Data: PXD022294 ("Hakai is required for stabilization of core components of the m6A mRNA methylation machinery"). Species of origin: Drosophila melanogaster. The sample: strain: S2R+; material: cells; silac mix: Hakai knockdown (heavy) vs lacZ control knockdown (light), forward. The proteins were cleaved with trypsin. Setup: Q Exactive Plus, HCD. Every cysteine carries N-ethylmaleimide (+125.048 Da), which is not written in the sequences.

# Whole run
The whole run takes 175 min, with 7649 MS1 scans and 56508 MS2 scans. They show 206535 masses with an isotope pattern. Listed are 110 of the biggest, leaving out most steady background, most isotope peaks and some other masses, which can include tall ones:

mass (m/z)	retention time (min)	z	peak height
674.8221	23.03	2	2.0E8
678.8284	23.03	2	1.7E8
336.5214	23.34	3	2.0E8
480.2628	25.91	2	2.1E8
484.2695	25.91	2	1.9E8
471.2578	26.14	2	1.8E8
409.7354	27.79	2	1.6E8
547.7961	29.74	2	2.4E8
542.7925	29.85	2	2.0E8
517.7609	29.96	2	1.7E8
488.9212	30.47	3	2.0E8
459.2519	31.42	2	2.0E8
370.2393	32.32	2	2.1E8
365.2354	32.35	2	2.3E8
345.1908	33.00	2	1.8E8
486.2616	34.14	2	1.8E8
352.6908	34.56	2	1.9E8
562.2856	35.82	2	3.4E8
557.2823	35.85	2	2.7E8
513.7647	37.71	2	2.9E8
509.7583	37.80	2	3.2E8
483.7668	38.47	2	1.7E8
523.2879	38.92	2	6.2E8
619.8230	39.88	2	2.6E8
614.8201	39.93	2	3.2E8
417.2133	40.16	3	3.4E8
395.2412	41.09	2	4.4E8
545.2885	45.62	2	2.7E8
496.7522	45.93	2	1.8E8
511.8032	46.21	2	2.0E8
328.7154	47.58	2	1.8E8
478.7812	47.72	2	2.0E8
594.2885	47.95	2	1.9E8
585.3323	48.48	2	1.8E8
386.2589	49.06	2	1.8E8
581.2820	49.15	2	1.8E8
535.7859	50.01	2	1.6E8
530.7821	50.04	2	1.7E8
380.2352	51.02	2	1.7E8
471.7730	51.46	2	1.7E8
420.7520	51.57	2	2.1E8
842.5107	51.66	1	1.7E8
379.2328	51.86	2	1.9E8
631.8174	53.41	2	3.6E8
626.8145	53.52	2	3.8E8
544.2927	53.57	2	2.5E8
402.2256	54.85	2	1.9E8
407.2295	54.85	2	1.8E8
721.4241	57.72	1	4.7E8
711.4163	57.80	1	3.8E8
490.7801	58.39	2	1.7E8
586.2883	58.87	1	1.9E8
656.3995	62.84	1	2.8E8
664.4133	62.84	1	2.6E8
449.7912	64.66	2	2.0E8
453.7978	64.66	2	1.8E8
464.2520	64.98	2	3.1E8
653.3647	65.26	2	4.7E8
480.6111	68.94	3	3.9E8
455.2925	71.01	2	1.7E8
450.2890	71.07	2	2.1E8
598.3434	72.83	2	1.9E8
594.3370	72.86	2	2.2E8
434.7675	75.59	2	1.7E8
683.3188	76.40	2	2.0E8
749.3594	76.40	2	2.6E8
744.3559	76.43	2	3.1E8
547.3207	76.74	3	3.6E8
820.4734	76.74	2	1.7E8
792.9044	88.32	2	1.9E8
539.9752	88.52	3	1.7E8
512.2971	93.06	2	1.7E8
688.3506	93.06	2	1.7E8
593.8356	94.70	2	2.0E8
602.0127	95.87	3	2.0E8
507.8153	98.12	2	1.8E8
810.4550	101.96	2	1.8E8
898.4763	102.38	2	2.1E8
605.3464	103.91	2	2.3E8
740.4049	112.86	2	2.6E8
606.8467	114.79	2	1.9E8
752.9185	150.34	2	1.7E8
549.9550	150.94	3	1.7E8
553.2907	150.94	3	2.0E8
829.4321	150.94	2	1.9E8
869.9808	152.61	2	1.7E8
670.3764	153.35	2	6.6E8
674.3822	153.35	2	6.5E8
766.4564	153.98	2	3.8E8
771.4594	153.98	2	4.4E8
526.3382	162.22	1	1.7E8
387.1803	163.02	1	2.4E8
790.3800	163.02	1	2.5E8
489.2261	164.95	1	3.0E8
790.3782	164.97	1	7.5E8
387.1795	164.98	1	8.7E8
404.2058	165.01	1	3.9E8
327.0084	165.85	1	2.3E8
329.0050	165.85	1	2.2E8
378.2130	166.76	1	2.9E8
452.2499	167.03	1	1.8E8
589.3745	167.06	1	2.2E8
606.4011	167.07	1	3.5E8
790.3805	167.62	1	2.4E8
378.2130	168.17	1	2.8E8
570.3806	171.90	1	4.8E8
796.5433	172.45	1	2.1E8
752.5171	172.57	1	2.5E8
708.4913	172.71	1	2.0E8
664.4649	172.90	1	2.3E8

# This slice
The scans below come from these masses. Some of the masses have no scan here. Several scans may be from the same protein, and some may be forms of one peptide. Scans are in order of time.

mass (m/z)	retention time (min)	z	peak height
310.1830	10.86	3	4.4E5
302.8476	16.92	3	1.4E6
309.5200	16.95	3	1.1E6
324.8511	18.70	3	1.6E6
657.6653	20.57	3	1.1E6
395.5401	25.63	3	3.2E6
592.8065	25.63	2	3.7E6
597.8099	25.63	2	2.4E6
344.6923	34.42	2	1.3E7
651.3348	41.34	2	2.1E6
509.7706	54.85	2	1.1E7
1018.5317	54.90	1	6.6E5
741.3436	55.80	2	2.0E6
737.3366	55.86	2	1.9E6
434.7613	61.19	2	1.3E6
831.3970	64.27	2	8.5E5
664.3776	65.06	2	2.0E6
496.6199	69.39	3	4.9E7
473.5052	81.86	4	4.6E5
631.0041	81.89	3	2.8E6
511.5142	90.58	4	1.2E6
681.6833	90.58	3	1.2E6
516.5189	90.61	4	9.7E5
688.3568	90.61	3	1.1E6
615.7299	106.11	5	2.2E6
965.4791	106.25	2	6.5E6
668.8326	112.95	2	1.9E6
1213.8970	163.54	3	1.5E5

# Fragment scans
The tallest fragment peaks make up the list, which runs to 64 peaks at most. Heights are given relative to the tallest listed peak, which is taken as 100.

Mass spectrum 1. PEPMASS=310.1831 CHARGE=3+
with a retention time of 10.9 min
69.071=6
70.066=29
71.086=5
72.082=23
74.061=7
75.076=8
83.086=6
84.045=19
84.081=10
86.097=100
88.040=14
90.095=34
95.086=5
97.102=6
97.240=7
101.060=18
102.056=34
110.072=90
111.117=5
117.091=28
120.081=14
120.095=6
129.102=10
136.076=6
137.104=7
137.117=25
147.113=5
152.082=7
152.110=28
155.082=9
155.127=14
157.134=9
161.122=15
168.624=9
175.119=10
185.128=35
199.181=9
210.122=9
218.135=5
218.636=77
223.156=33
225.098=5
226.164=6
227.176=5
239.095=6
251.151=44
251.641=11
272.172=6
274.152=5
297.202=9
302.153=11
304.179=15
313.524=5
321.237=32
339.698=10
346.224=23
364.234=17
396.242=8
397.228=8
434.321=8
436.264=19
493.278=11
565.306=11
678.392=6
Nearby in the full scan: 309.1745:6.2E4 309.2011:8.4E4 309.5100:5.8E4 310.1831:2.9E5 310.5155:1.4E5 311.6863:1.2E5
What it could be:
  HILEDK[Label:13C(6)15N(2)]R[Label:13C(6)15N(4)] (confident, 99%)
Protein: KAT8 regulatory NSL complex subunit 2 (dgt1, A0A0B4LHU7)
Fragment ions:
| m/z | ion |
|---|---|
| 84.05 | immonium E-H2O |
| 86.10 | immonium L/I |
| 88.04 | immonium D |
| 102.06 | immonium E |
| 110.07 | immonium H |
| 161.12 | y2^2 |
| 185.13 | y1 |
| 199.18 | int(IL-CO) |
| 210.12 | y3-NH3^2 |
| 218.64 | y3^2 |
| 223.16 | a2 |
| 227.18 | int(IL) |
| 251.15 | b2 |
| 274.15 | y4-H2O^2 |
| 304.18 | parent-H2O^3 |
| 321.24 | y2 |
| 339.70 | y5^2 |
| 346.22 | b3-H2O |
| 364.23 | b3 |
| 396.24 | y6^2 |
| 436.26 | y3 |
| 493.28 | b4 |
| 565.31 | y4 |
| 678.39 | y5 |

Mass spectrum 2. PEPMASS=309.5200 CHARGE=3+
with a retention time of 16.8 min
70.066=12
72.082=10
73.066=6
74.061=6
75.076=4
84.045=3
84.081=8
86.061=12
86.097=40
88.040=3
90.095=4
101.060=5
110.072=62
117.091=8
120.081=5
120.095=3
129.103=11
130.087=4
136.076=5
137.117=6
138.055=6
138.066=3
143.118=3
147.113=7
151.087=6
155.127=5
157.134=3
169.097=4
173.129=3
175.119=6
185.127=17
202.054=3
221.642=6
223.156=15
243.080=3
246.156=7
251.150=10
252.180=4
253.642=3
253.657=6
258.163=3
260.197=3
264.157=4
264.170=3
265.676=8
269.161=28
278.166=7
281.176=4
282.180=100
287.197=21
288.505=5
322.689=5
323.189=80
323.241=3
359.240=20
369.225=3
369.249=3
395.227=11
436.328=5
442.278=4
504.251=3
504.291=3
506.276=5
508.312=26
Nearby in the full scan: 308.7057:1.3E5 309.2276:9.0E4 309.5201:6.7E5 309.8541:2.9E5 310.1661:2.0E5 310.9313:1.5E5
What it could be:
  HILR[Label:13C(6)15N(4)]DPR[Label:13C(6)15N(4)] (leaning, 80%)
Protein: KAT8 regulatory NSL complex subunit 2 (dgt1, A0A0B4LHU7), if the peptide is right
Fragment ions:
| m/z | ion |
|---|---|
| 70.07 | immonium P |
| 86.10 | immonium L/I |
| 88.04 | immonium D |
| 110.07 | immonium H |
| 185.13 | y1 |
| 223.16 | a2 |
| 251.15 | b2 |
| 264.17 | y2-H2O |
| 265.68 | b4^2 |
| 282.18 | y2 |
| 323.19 | b5^2 |
| 395.23 | int(LR[Label:13C(6)15N(4)]D) |
| 508.31 | int(ILR[Label:13C(6)15N(4)]D) |

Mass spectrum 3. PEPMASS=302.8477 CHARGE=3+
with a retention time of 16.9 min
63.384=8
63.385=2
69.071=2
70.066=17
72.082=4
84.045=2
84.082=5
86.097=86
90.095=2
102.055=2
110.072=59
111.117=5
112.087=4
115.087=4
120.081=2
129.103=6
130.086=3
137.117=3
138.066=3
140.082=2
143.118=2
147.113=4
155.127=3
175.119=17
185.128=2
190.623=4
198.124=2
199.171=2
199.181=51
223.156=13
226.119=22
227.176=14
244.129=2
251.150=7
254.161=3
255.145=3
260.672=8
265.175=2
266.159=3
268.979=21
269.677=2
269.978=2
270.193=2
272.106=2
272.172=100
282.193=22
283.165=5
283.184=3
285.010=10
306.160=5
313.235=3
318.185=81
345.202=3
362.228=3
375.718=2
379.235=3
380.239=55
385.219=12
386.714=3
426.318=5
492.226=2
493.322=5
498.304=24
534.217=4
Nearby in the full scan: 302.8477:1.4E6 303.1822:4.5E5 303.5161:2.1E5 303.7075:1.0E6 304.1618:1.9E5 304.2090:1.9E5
What it could be:
  HILRDPR (doubtful, 25%)
Protein: KAT8 regulatory NSL complex subunit 2 (dgt1, A0A0B4LHU7), if the peptide is right
Fragment ions:
| m/z | ion |
|---|---|
| 70.07 | immonium P |
| 86.10 | immonium L/I |
| 110.07 | immonium H |
| 112.09 | immonium R-NH3 |
| 175.12 | y1 |
| 199.18 | int(IL-CO) |
| 223.16 | a2 |
| 227.18 | int(IL) |
| 251.15 | b2 |
| 254.16 | y2-H2O |
| 255.15 | y2-NH3 |
| 260.67 | b4^2 |
| 270.19 | int(LR) |
| 272.17 | y2 |
| 318.19 | b5^2 |
| 385.22 | int(LRD) |
| 498.30 | int(ILRD) |

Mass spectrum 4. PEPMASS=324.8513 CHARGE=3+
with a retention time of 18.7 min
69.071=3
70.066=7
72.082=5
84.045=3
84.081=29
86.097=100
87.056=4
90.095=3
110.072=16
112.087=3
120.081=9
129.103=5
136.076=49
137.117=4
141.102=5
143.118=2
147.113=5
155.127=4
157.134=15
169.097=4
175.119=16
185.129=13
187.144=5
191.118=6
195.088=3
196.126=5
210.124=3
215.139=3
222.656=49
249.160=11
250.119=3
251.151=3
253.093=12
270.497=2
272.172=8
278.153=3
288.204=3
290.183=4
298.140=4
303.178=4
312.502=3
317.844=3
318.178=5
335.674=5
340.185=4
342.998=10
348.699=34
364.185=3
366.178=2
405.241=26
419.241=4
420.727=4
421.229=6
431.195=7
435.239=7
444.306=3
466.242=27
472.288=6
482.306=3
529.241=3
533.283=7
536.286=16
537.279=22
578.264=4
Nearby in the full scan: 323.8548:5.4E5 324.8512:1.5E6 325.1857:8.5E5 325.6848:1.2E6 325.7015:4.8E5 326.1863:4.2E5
What it could be:
  YLHDIRR (fairly confident, 85%)
Protein: KAT8 regulatory NSL complex subunit 2 (dgt1, A0A0B4LHU7)
Fragment ions:
| m/z | ion |
|---|---|
| 86.10 | immonium L/I |
| 110.07 | immonium H |
| 112.09 | immonium R-NH3 |
| 136.08 | immonium Y |
| 175.12 | y1 |
| 222.66 | y3^2 |
| 249.16 | a2 |
| 251.15 | int(LH) |
| 253.09 | int(HD) |
| 270.50 | y6^3 |
| 340.19 | y5-NH3^2 |
| 348.70 | y5^2 |
| 366.18 | int(LHD) |
| 405.24 | y6^2 |
| 444.31 | y3 |
| 529.24 | b4 |

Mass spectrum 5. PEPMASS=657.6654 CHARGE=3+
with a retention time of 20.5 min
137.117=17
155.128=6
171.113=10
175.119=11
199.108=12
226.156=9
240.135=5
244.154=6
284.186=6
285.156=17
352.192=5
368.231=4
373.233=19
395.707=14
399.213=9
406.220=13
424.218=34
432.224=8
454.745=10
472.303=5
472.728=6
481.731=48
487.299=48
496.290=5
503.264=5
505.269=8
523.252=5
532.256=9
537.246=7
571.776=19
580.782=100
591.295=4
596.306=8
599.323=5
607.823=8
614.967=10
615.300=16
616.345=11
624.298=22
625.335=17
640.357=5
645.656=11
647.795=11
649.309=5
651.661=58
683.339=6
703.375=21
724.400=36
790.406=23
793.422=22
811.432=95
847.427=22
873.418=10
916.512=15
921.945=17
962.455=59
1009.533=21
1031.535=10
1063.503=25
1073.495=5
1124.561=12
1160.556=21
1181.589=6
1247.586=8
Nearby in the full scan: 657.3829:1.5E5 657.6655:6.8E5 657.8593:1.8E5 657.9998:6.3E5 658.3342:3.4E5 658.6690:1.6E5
What it could be: unassigned

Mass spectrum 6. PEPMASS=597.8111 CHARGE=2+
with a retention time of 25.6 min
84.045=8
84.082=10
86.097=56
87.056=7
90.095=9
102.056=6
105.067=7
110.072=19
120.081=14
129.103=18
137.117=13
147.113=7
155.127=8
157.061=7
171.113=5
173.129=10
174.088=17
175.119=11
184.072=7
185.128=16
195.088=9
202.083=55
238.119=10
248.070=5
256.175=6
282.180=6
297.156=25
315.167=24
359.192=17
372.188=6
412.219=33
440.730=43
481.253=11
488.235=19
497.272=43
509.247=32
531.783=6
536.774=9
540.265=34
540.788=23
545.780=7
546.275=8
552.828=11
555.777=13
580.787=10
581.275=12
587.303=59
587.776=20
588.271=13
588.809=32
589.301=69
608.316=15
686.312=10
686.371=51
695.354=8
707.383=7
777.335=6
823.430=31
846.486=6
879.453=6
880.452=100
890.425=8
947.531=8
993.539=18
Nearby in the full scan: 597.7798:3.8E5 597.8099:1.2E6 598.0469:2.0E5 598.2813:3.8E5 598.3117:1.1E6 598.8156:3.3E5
What it could be:
  NSIGHVVESSR[Label:13C(6)15N(4)] (confident, 99%)
Protein: KAT8 regulatory NSL complex subunit 2 (dgt1, A0A0B4LHU7)
Fragment ions:
| m/z | ion |
|---|---|
| 84.05 | immonium E-H2O |
| 86.10 | immonium L/I |
| 87.06 | a1 |
| 102.06 | immonium E |
| 110.07 | immonium H |
| 171.11 | int(IG) |
| 174.09 | a2 |
| 184.07 | b2-H2O |
| 185.13 | y1 |
| 195.09 | int(GH) |
| 202.08 | b2 |
| 297.16 | b3-H2O |
| 315.17 | b3 |
| 359.19 | y3 |
| 372.19 | b4 |
| 412.22 | y7^2 |
| 440.73 | y8^2 |
| 481.25 | a5 |
| 488.24 | y4 |
| 497.27 | y9^2 |
| 509.25 | b5 |
| 531.78 | y10-H2O^2 |
| 540.79 | y10^2 |
| 587.30 | y5 |
| 588.81 | parent-H2O^2 |
| 589.30 | parent-NH3^2 |
| 608.32 | b6 |
| 686.37 | y6 |
| 707.38 | b7 |
| 823.43 | y7 |
| 880.45 | y8 |
| 993.54 | y9 |

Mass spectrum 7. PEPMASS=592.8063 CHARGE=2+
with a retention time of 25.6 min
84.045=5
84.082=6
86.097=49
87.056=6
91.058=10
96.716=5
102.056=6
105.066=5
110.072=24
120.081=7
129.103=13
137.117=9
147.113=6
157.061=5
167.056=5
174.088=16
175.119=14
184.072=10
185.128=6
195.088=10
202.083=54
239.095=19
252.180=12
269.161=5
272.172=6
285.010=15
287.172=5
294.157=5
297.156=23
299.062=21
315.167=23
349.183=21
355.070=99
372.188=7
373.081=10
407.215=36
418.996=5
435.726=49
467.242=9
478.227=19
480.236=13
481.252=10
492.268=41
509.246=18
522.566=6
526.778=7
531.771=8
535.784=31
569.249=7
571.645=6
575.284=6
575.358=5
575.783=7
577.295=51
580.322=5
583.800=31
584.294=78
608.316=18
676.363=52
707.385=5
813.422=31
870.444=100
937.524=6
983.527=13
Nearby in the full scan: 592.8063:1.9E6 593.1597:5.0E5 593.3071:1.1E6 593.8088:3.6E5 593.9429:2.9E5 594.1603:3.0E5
Compared with scan 6, the neutral mass is about 10.01 Da lighter. Shared peaks include that scan's b2, b3, b4, b5, b6 and b7. Moved by the same mass: scan 6's y1 to 175.12, y3 to 349.18, y4 to 478.23, y5 to 577.30, y6 to 676.36.
What it could be:
  NSIGHVVESSR (confident, 99%)
Protein: KAT8 regulatory NSL complex subunit 2 (dgt1, A0A0B4LHU7)
Fragment ions:
| m/z | ion |
|---|---|
| 84.05 | immonium E-H2O |
| 86.10 | immonium L/I |
| 87.06 | a1 |
| 102.06 | immonium E |
| 110.07 | immonium H |
| 174.09 | a2 |
| 175.12 | y1 |
| 184.07 | b2-H2O |
| 195.09 | int(GH) |
| 202.08 | b2 |
| 287.17 | a3 |
| 294.16 | int(GHV) |
| 297.16 | b3-H2O |
| 315.17 | b3 |
| 349.18 | y3 |
| 372.19 | b4 |
| 407.22 | y7^2 |
| 435.73 | y8^2 |
| 478.23 | y4 |
| 481.25 | a5 |
| 492.27 | y9^2 |
| 509.25 | b5 |
| 526.78 | y10-H2O^2 |
| 535.78 | y10^2 |
| 577.30 | y5 |
| 580.32 | a6 |
| 583.80 | parent-H2O^2 |
| 584.29 | parent-NH3^2 |
| 608.32 | b6 |
| 676.36 | y6 |
| 707.39 | b7 |
| 813.42 | y7 |
| 870.44 | y8 |
| 983.53 | y9 |

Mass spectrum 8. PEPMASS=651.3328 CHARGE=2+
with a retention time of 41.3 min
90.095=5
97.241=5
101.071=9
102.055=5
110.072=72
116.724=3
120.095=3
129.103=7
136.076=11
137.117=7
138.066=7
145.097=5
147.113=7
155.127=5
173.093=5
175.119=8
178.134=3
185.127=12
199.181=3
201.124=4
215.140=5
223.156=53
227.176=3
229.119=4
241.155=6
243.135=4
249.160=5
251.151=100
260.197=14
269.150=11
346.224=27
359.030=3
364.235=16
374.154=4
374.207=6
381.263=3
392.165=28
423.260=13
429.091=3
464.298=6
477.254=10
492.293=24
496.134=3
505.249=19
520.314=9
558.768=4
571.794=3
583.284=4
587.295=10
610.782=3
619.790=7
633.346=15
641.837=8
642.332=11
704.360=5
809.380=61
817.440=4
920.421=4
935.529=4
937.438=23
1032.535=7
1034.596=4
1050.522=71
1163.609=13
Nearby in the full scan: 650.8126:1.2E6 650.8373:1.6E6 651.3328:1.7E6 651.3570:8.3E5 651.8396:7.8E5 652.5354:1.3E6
What it could be:
  HLLQPEASSYR as its M+1 isotope (fairly confident, 90%)
Protein: phosphorylase kinase (PhKgamma, Q9VYV7)
Fragment ions:
| m/z | ion |
|---|---|
| 101.07 | immonium Q |
| 102.06 | immonium E |
| 110.07 | immonium H |
| 136.08 | immonium Y |
| 175.12 | y1 |
| 199.18 | int(LL-CO) |
| 223.16 | a2 |
| 227.18 | int(LL) |
| 251.15 | b2 |
| 346.22 | b3-H2O |
| 364.24 | b3 |
| 464.30 | a4 |
| 492.29 | b4 |
| 583.28 | y5 |
| 641.84 | parent-H2O^2 |
| 809.38 | y7 |
| 920.42 | y8-NH3 |
| 937.44 | y8 |
| 1050.52 | y9 |
| 1163.61 | y10 |

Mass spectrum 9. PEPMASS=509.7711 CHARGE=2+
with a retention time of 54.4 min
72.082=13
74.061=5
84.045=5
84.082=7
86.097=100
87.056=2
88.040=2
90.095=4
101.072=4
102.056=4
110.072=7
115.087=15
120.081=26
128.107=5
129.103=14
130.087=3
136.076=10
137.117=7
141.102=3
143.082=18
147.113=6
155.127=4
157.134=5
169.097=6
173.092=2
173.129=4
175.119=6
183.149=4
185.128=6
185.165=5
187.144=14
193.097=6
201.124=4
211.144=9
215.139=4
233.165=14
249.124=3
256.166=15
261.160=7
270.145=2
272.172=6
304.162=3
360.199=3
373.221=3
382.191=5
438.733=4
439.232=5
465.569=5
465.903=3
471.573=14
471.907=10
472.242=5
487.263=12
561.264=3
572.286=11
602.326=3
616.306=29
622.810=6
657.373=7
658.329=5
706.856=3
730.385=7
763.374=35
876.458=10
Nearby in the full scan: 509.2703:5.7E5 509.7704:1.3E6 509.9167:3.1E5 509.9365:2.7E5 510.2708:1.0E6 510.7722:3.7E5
What it could be:
  AALFENTPR (confident, 99%)
Protein: phosphorylase kinase (PhKgamma, Q9VYV7)
Fragment ions:
| m/z | ion |
|---|---|
| 74.06 | immonium T |
| 84.05 | immonium E-H2O |
| 86.10 | immonium L/I |
| 87.06 | immonium N |
| 102.06 | immonium E |
| 115.09 | a2 |
| 120.08 | immonium F |
| 143.08 | b2 |
| 157.13 | int(AL-CO) |
| 175.12 | y1 |
| 185.13 | int(AL) |
| 233.17 | int(LF-CO) |
| 256.17 | b3 |
| 261.16 | int(LF) |
| 272.17 | y2 |
| 373.22 | y3 |
| 382.19 | y6^2 |
| 438.73 | y7^2 |
| 487.26 | y4 |
| 616.31 | y5 |
| 763.37 | y6 |
| 876.46 | y7 |

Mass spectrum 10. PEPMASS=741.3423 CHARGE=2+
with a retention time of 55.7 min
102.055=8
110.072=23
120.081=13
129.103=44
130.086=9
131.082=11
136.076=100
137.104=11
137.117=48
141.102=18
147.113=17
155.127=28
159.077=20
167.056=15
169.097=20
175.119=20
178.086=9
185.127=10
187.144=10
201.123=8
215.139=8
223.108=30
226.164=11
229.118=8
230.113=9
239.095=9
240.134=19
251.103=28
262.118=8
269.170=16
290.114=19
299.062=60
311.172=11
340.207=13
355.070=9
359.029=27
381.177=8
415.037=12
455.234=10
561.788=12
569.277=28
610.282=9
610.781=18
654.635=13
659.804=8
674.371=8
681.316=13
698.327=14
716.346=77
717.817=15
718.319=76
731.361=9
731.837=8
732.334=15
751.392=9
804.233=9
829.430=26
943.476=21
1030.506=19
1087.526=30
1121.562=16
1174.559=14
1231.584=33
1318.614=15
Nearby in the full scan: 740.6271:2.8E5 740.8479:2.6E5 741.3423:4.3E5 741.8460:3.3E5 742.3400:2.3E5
What it could be:
  YSGSGSNIFNDANK[Label:13C(6)15N(2)] (confident, 99%)
Protein: Gemini, isoform C (gem, A1Z851)
Fragment ions:
| m/z | ion |
|---|---|
| 120.08 | immonium F |
| 136.08 | immonium Y |
| 137.12 | y1-H2O |
| 155.13 | y1 |
| 223.11 | a2 |
| 251.10 | b2 |
| 262.12 | int(FN) |
| 269.17 | y2 |
| 290.11 | b3-H2O |
| 340.21 | y3 |
| 455.23 | y4 |
| 569.28 | y5 |
| 659.80 | y13^2 |
| 716.35 | y6 |
| 732.33 | parent-H2O^2 |
| 829.43 | y7 |
| 943.48 | y8 |
| 1030.51 | y9 |
| 1087.53 | y10 |
| 1174.56 | y11 |
| 1231.58 | y12 |
| 1318.61 | y13 |

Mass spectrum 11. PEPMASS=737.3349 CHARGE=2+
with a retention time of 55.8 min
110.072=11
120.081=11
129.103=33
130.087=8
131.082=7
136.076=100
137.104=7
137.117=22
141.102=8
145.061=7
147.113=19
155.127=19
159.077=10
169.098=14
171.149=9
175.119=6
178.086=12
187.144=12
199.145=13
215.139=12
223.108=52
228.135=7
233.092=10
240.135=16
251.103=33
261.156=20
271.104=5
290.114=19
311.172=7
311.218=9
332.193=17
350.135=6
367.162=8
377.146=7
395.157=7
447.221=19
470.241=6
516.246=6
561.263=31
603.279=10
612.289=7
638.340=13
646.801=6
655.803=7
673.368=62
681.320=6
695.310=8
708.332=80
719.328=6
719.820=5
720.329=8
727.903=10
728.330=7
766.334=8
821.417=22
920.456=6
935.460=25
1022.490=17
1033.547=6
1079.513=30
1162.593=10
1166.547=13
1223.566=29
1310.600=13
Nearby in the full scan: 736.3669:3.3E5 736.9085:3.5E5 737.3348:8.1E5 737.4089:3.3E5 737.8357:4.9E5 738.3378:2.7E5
Against scan 10, this peptide measures about 8.01 Da lighter. The peaks in common include scan 10's b2. Shifted by that mass: that scan's y1 to 147.11, y2 to 261.16, y3 to 332.19, y4 to 447.22, y5 to 561.26.
What it could be:
  YSGSGSNIFNDANK (confident, 99%)
Protein: Gemini, isoform C (gem, A1Z851)
Fragment ions:
| m/z | ion |
|---|---|
| 120.08 | immonium F |
| 129.10 | y1-H2O |
| 130.09 | y1-NH3 |
| 136.08 | immonium Y |
| 145.06 | int(SG) |
| 147.11 | y1 |
| 223.11 | a2 |
| 228.14 | int(NI) |
| 233.09 | b2-H2O |
| 251.10 | b2 |
| 261.16 | y2 |
| 290.11 | b3-H2O |
| 332.19 | y3 |
| 367.16 | a4 |
| 377.15 | b4-H2O |
| 395.16 | b4 |
| 447.22 | y4 |
| 561.26 | y5 |
| 603.28 | y12-H2O^2 |
| 612.29 | y12^2 |
| 646.80 | y13-H2O^2 |
| 655.80 | y13^2 |
| 708.33 | y6 |
| 728.33 | parent-H2O^2 |
| 766.33 | b8 |
| 821.42 | y7 |
| 935.46 | y8 |
| 1022.49 | y9 |
| 1079.51 | y10 |
| 1166.55 | y11 |
| 1223.57 | y12 |
| 1310.60 | y13 |

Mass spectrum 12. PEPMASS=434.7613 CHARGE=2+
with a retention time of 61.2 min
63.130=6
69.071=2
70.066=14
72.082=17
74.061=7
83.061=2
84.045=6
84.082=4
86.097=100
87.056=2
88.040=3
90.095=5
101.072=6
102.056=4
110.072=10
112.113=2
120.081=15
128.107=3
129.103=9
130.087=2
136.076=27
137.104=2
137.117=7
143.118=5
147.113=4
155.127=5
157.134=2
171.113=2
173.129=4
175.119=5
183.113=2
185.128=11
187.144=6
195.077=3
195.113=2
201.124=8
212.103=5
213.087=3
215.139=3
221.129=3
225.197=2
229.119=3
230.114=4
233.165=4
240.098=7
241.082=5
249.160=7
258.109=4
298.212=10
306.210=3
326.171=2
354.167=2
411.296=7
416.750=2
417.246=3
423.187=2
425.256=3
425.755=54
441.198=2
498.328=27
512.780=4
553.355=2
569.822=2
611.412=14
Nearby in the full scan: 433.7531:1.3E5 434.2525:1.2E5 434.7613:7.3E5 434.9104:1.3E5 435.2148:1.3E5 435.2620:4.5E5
What it could be:
  QEISILR[Label:13C(6)15N(4)] (confident, 99%)
Protein: phosphorylase kinase (PhKgamma, Q9VYV7)
Fragment ions:
| m/z | ion |
|---|---|
| 84.05 | immonium E-H2O |
| 86.10 | immonium L/I |
| 101.07 | a1 |
| 102.06 | immonium E |
| 173.13 | int(IS-CO) |
| 183.11 | int(IS-H2O) |
| 185.13 | y1 |
| 201.12 | int(IS) |
| 230.11 | a2 |
| 240.10 | b2-H2O |
| 241.08 | b2-NH3 |
| 258.11 | b2 |
| 298.21 | y2 |
| 306.21 | y5^2 |
| 354.17 | b3-NH3 |
| 411.30 | y3 |
| 425.76 | parent-H2O^2 |
| 441.20 | b4-NH3 |
| 498.33 | y4 |
| 611.41 | y5 |

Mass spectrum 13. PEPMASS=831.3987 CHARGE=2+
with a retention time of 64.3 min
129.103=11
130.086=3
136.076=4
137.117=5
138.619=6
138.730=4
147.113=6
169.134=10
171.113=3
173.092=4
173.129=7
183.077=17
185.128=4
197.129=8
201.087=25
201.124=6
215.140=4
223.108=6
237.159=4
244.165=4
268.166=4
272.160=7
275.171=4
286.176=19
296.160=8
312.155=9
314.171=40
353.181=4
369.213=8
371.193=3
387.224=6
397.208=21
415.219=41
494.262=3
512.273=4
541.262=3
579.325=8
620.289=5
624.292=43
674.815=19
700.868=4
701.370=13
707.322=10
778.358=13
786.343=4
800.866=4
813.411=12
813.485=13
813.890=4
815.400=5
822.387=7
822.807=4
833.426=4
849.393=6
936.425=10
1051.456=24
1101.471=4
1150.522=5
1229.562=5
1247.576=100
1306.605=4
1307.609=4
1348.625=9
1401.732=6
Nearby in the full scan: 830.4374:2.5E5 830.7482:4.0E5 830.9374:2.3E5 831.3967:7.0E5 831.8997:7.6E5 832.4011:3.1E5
What it could be: not identified

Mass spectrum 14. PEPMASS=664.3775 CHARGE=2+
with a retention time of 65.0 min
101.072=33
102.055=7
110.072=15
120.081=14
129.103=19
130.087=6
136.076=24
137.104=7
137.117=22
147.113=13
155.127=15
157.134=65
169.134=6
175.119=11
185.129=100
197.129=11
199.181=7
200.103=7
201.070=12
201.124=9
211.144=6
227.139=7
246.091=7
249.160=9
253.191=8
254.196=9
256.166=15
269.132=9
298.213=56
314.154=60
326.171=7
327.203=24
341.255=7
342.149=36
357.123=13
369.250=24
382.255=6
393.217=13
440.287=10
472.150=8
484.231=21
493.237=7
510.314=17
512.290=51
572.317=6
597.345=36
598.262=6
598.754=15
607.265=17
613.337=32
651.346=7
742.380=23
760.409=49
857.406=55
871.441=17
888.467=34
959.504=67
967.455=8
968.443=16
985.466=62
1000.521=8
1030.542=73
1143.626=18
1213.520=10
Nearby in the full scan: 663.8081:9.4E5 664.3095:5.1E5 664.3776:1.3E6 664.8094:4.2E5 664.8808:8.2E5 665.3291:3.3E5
What it could be:
  ALIAAQYSGAQVK[Label:13C(6)15N(2)] (confident, 99%)
Protein: Elongation factor 1-gamma (eEF1gamma, Q9NJH0)
Fragment ions:
| m/z | ion |
|---|---|
| 101.07 | immonium Q |
| 136.08 | immonium Y |
| 137.12 | y1-H2O |
| 155.13 | y1 |
| 157.13 | a2 |
| 185.13 | b2 |
| 200.10 | int(AQ) |
| 254.20 | y2 |
| 256.17 | int(IAA) |
| 298.21 | b3 |
| 341.26 | a4 |
| 369.25 | b4 |
| 382.26 | y3 |
| 440.29 | b5 |
| 510.31 | y5 |
| 572.32 | y11^2 |
| 597.35 | y6 |
| 760.41 | y7 |
| 871.44 | y8-NH3 |
| 888.47 | y8 |
| 959.50 | y9 |
| 1030.54 | y10 |
| 1143.63 | y11 |

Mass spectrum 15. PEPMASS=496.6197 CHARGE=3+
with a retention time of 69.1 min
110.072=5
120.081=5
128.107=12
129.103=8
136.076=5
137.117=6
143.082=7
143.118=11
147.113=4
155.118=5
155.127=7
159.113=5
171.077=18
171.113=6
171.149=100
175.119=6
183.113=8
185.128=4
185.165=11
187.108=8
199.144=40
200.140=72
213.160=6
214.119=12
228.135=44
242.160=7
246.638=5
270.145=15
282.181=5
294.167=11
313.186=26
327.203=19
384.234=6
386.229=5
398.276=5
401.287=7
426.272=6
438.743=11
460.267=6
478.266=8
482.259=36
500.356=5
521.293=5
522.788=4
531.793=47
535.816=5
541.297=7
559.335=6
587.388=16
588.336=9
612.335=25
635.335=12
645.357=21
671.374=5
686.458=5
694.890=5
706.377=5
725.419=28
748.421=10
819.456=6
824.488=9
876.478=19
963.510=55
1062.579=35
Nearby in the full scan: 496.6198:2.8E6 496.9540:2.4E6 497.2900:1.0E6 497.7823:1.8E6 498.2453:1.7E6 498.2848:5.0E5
What it could be: not identified

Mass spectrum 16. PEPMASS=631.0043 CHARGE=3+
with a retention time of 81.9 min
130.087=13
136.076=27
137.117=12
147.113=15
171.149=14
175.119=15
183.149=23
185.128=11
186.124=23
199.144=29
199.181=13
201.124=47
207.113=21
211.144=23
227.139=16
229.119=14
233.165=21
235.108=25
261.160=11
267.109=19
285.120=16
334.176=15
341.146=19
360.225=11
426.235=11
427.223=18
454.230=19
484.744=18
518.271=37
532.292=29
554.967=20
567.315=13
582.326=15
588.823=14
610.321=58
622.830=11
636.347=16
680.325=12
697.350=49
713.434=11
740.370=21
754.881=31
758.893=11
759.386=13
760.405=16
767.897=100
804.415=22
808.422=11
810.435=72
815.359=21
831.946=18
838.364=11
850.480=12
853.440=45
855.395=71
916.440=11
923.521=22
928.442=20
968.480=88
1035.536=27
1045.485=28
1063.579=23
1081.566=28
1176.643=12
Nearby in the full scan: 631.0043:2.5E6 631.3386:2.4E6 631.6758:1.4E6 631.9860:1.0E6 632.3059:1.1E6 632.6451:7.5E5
What it could be:
  DLKPENILLDENHNVK (confident, 99%)
Protein: phosphorylase kinase (PhKgamma, Q9VYV7)
Fragment ions:
| m/z | ion |
|---|---|
| 130.09 | y1-NH3 |
| 147.11 | y1 |
| 201.12 | a2 |
| 229.12 | b2 |
| 341.15 | int(PEN) |
| 360.23 | y3 |
| 454.23 | int(PENI) |
| 484.74 | y8^2 |
| 554.97 | y14^3 |
| 567.32 | b10-H2O^2 |
| 588.82 | y10-H2O^2 |
| 680.33 | b6-NH3 |
| 697.35 | b6 |
| 740.37 | y6 |
| 758.89 | y13-H2O^2 |
| 759.39 | y13-NH3^2 |
| 767.90 | y13^2 |
| 810.44 | b7 |
| 831.95 | y14^2 |
| 838.36 | y7-NH3 |
| 855.40 | y7 |
| 923.52 | b8 |
| 968.48 | y8 |
| 1081.57 | y9 |
| 1176.64 | y10-H2O |

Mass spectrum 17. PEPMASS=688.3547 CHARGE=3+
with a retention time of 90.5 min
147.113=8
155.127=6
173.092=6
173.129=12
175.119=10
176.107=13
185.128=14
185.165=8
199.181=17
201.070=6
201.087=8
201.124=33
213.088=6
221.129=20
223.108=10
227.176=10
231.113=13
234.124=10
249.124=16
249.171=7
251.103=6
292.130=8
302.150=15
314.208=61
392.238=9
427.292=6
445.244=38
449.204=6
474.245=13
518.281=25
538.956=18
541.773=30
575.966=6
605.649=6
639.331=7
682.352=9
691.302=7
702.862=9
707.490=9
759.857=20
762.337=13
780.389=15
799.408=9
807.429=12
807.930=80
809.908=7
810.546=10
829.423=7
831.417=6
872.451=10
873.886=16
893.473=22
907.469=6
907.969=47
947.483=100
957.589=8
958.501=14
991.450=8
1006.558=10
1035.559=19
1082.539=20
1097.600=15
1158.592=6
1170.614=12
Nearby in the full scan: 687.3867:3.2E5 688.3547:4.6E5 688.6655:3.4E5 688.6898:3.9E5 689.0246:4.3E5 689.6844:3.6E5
What it could be:
  FTAEPLHVEEAIR[Label:13C(6)15N(4)]DPYR[Label:13C(6)15N(4)] (fairly confident, 90%)
Protein: phosphorylase kinase (PhKgamma, Q9VYV7)
Fragment ions:
| m/z | ion |
|---|---|
| 185.13 | y1 |
| 221.13 | a2 |
| 231.11 | b2-H2O |
| 249.12 | b2 |
| 302.15 | b3-H2O |
| 445.24 | y3 |
| 449.20 | b4 |
| 605.65 | y15^3 |
| 639.33 | y16^3 |
| 682.35 | parent-H2O^3 |
| 702.86 | y11^2 |
| 807.93 | y13^2 |
| 809.91 | b14^2 |
| 872.45 | y14^2 |
| 893.47 | y7-NH3 |
| 907.97 | y15^2 |
| 958.50 | y16^2 |

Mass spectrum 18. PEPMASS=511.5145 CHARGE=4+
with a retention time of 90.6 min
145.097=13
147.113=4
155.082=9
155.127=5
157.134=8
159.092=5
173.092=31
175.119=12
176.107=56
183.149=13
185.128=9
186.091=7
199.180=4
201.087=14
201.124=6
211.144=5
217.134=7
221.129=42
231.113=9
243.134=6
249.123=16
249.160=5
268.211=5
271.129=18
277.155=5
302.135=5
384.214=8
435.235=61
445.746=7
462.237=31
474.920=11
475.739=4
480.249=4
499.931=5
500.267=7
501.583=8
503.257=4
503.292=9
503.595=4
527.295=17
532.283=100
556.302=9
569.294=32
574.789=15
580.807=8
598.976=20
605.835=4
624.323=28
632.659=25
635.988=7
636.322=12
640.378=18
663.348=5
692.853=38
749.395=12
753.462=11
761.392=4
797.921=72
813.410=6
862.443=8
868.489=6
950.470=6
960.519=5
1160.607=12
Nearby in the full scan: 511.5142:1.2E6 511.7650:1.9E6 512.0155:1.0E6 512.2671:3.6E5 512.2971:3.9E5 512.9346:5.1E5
Compared with scan 17, the neutral mass is about 20.01 Da lighter. Recurring here: scan 17's b2. Shifted by that mass, divided by the ion's charge: scan 17's y11^2 to 692.85, y13^2 to 797.92, y14^2 to 862.44, y15^3 to 598.98, y16^3 to 632.66.
What it could be:
  FTAEPLHVEEAIRDPYR (confident, 99%)
Protein: phosphorylase kinase (PhKgamma, Q9VYV7)
Fragment ions:
| m/z | ion |
|---|---|
| 145.10 | int(TA-CO) |
| 155.08 | int(TA-H2O) |
| 157.13 | int(AI-CO) |
| 173.09 | int(TA) |
| 175.12 | y1 |
| 183.15 | int(PL-CO) |
| 185.13 | int(AI) |
| 201.09 | int(AE) |
| 211.14 | int(PL) |
| 221.13 | a2 |
| 231.11 | b2-H2O |
| 249.12 | b2 |
| 302.14 | int(TAE) |
| 435.24 | y3 |
| 445.75 | y7^2 |
| 462.24 | y11^3 |
| 499.93 | y12^3 |
| 500.27 | y12^3 iso1 |
| 532.28 | y13^3 |
| 569.29 | b15^3 |
| 574.79 | y9^2 |
| 598.98 | y15^3 |
| 624.32 | y10^2 |
| 632.66 | y16^3 |
| 692.85 | y11^2 |
| 749.40 | y12^2 |
| 797.92 | y13^2 |
| 862.44 | y14^2 |

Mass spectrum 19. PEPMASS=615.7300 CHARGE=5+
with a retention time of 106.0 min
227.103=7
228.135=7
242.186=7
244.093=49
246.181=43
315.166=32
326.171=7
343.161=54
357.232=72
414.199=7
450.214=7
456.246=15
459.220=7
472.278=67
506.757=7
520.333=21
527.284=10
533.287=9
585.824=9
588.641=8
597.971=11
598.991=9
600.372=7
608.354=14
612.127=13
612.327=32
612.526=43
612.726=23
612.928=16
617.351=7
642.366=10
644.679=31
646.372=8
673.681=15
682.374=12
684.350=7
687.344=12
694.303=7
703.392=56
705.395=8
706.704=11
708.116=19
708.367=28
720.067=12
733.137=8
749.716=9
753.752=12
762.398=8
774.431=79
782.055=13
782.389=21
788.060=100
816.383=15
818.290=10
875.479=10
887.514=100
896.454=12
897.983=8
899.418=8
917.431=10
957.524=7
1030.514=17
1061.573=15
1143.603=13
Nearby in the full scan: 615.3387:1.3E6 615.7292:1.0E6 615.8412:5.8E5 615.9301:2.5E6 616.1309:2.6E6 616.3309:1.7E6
What it could be:
  SRVETNETLLHSLSSHINVEDIKPEVK (confident, 99%)
Protein: KAT8 regulatory NSL complex subunit 2 (dgt1, A0A0B4LHU7)
Fragment ions:
| m/z | ion |
|---|---|
| 227.10 | int(PE) |
| 228.14 | int(IN) |
| 242.19 | int(IK) |
| 246.18 | y2 |
| 326.17 | int(PEV) |
| 357.23 | y6^2 |
| 450.21 | b8-H2O^2 |
| 459.22 | b8^2 |
| 472.28 | y4 |
| 506.76 | b9-H2O^2 |
| 585.82 | y10^2 |
| 597.97 | b16^3 |
| 598.99 | y16^3 |
| 600.37 | y5 |
| 612.13 | parent-H2O^5 |
| 612.33 | parent-NH3^5 |
| 612.53 | parent-NH3^5 iso1 |
| 612.73 | parent-NH3^5 iso2 |
| 612.93 | parent-NH3^5 iso3 |
| 642.37 | y11^2 |
| 644.68 | y17^3 |
| 673.68 | b18^3 |
| 682.37 | y18^3 |
| 684.35 | b12^2 |
| 687.34 | b6 |
| 706.70 | b19^3 |
| 720.07 | y19^3 |
| 749.72 | b20^3 |
| 753.75 | y20^3 |
| 788.06 | b21^3 |
| 816.38 | b7 |
| 896.45 | b16^2 |
| 897.98 | y16^2 |
| 899.42 | b8-H2O |
| 917.43 | b8 |
| 957.52 | y8 |
| 1030.51 | b9 |
| 1143.60 | b10 |
Further peaks fit a co-eluting peptide: DAGVIAGLQVMR [z=2] - b3 244.09, b4 343.16, b5 456.25, b6 527.28, y4 533.29, y5 646.37, y6 703.39, y7 774.43, y8 887.51

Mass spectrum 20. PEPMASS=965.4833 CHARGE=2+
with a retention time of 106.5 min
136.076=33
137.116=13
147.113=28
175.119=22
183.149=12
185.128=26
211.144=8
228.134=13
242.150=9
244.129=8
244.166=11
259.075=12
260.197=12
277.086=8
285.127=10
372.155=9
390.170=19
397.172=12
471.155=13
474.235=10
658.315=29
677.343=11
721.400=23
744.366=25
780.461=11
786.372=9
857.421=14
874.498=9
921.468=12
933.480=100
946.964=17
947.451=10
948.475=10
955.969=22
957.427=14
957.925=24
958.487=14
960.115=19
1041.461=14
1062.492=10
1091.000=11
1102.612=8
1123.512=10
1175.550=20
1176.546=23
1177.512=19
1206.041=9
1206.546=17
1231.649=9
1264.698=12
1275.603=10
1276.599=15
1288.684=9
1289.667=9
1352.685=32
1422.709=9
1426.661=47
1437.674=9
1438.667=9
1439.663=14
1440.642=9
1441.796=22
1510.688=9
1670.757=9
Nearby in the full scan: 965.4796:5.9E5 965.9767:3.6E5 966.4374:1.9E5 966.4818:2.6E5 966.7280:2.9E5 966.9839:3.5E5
What it could be: no reliable match

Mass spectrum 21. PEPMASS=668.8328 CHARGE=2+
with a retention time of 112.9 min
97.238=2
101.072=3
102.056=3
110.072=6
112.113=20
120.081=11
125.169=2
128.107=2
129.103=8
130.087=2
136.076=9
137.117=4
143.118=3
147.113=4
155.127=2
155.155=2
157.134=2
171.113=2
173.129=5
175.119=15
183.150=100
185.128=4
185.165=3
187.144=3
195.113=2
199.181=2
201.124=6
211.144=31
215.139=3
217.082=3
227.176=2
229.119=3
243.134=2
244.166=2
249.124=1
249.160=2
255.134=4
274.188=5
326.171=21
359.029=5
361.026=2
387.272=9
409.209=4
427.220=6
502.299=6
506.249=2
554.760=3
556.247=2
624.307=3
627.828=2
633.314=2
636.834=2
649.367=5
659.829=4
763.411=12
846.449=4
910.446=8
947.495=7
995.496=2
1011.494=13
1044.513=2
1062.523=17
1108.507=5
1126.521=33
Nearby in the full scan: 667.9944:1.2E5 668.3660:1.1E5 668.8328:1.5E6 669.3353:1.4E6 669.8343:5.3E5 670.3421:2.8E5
What it could be: none found

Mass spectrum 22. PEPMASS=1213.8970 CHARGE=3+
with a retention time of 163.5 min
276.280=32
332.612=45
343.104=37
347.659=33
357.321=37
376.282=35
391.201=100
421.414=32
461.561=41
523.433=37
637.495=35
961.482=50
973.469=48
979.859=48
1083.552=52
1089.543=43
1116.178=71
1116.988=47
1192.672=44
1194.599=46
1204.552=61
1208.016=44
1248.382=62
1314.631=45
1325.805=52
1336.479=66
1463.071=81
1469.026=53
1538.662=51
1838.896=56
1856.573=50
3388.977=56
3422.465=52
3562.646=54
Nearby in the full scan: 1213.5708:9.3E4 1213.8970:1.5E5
What it could be: no confident match

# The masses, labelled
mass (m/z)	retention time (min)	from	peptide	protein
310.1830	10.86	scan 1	HILEDK[Label:13C(6)15N(2)]R[Label:13C(6)15N(4)]	dgt1
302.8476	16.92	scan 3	HILRDPR (only a guess)	dgt1, if the peptide is right
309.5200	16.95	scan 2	HILR[Label:13C(6)15N(4)]DPR[Label:13C(6)15N(4)] (uncertain)	dgt1, if the peptide is right
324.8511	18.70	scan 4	YLHDIRR	dgt1
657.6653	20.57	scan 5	unknown	-
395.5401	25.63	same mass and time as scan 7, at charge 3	NSIGHVVESSR	dgt1
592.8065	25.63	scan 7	NSIGHVVESSR	dgt1
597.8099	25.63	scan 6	NSIGHVVESSR[Label:13C(6)15N(4)]	dgt1
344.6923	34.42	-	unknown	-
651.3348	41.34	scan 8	HLLQPEASSYR as its M+1 isotope	PhKgamma
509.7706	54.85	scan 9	AALFENTPR	PhKgamma
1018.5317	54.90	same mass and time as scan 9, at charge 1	AALFENTPR	PhKgamma
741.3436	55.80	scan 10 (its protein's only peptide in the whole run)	YSGSGSNIFNDANK[Label:13C(6)15N(2)]	gem (rests on one peptide)
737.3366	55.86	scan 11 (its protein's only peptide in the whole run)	YSGSGSNIFNDANK	gem (rests on one peptide)
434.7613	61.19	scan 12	QEISILR[Label:13C(6)15N(4)]	PhKgamma
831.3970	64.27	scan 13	unknown	-
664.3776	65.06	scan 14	ALIAAQYSGAQVK[Label:13C(6)15N(2)]	eEF1gamma
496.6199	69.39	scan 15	unknown	-
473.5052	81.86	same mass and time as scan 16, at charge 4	DLKPENILLDENHNVK	PhKgamma
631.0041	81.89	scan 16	DLKPENILLDENHNVK	PhKgamma
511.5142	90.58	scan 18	FTAEPLHVEEAIRDPYR	PhKgamma
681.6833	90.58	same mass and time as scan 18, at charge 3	FTAEPLHVEEAIRDPYR	PhKgamma
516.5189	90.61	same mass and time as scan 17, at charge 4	FTAEPLHVEEAIR[Label:13C(6)15N(4)]DPYR[Label:13C(6)15N(4)]	PhKgamma
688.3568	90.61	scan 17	FTAEPLHVEEAIR[Label:13C(6)15N(4)]DPYR[Label:13C(6)15N(4)]	PhKgamma
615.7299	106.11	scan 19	SRVETNETLLHSLSSHINVEDIKPEVK	dgt1
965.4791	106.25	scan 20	unknown	-
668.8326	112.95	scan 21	unknown	-
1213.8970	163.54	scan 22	unknown	-

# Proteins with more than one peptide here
- Scans 1, 4, 6, 7 and 19: 4 peptides of KAT8 regulatory NSL complex subunit 2 (dgt1, A0A0B4LHU7). These scans cover residues 125-151, 177-187, 278-284 and 372-378 of its 589 residues. Scans 2 and 3 may belong here too.
- Scans 8, 9, 12, 16, 17 and 18: 5 peptides of phosphorylase kinase (PhKgamma, Q9VYV7). These scans cover residues 76-82, 153-168, 316-326, 494-510 and 539-547 of its 560 residues.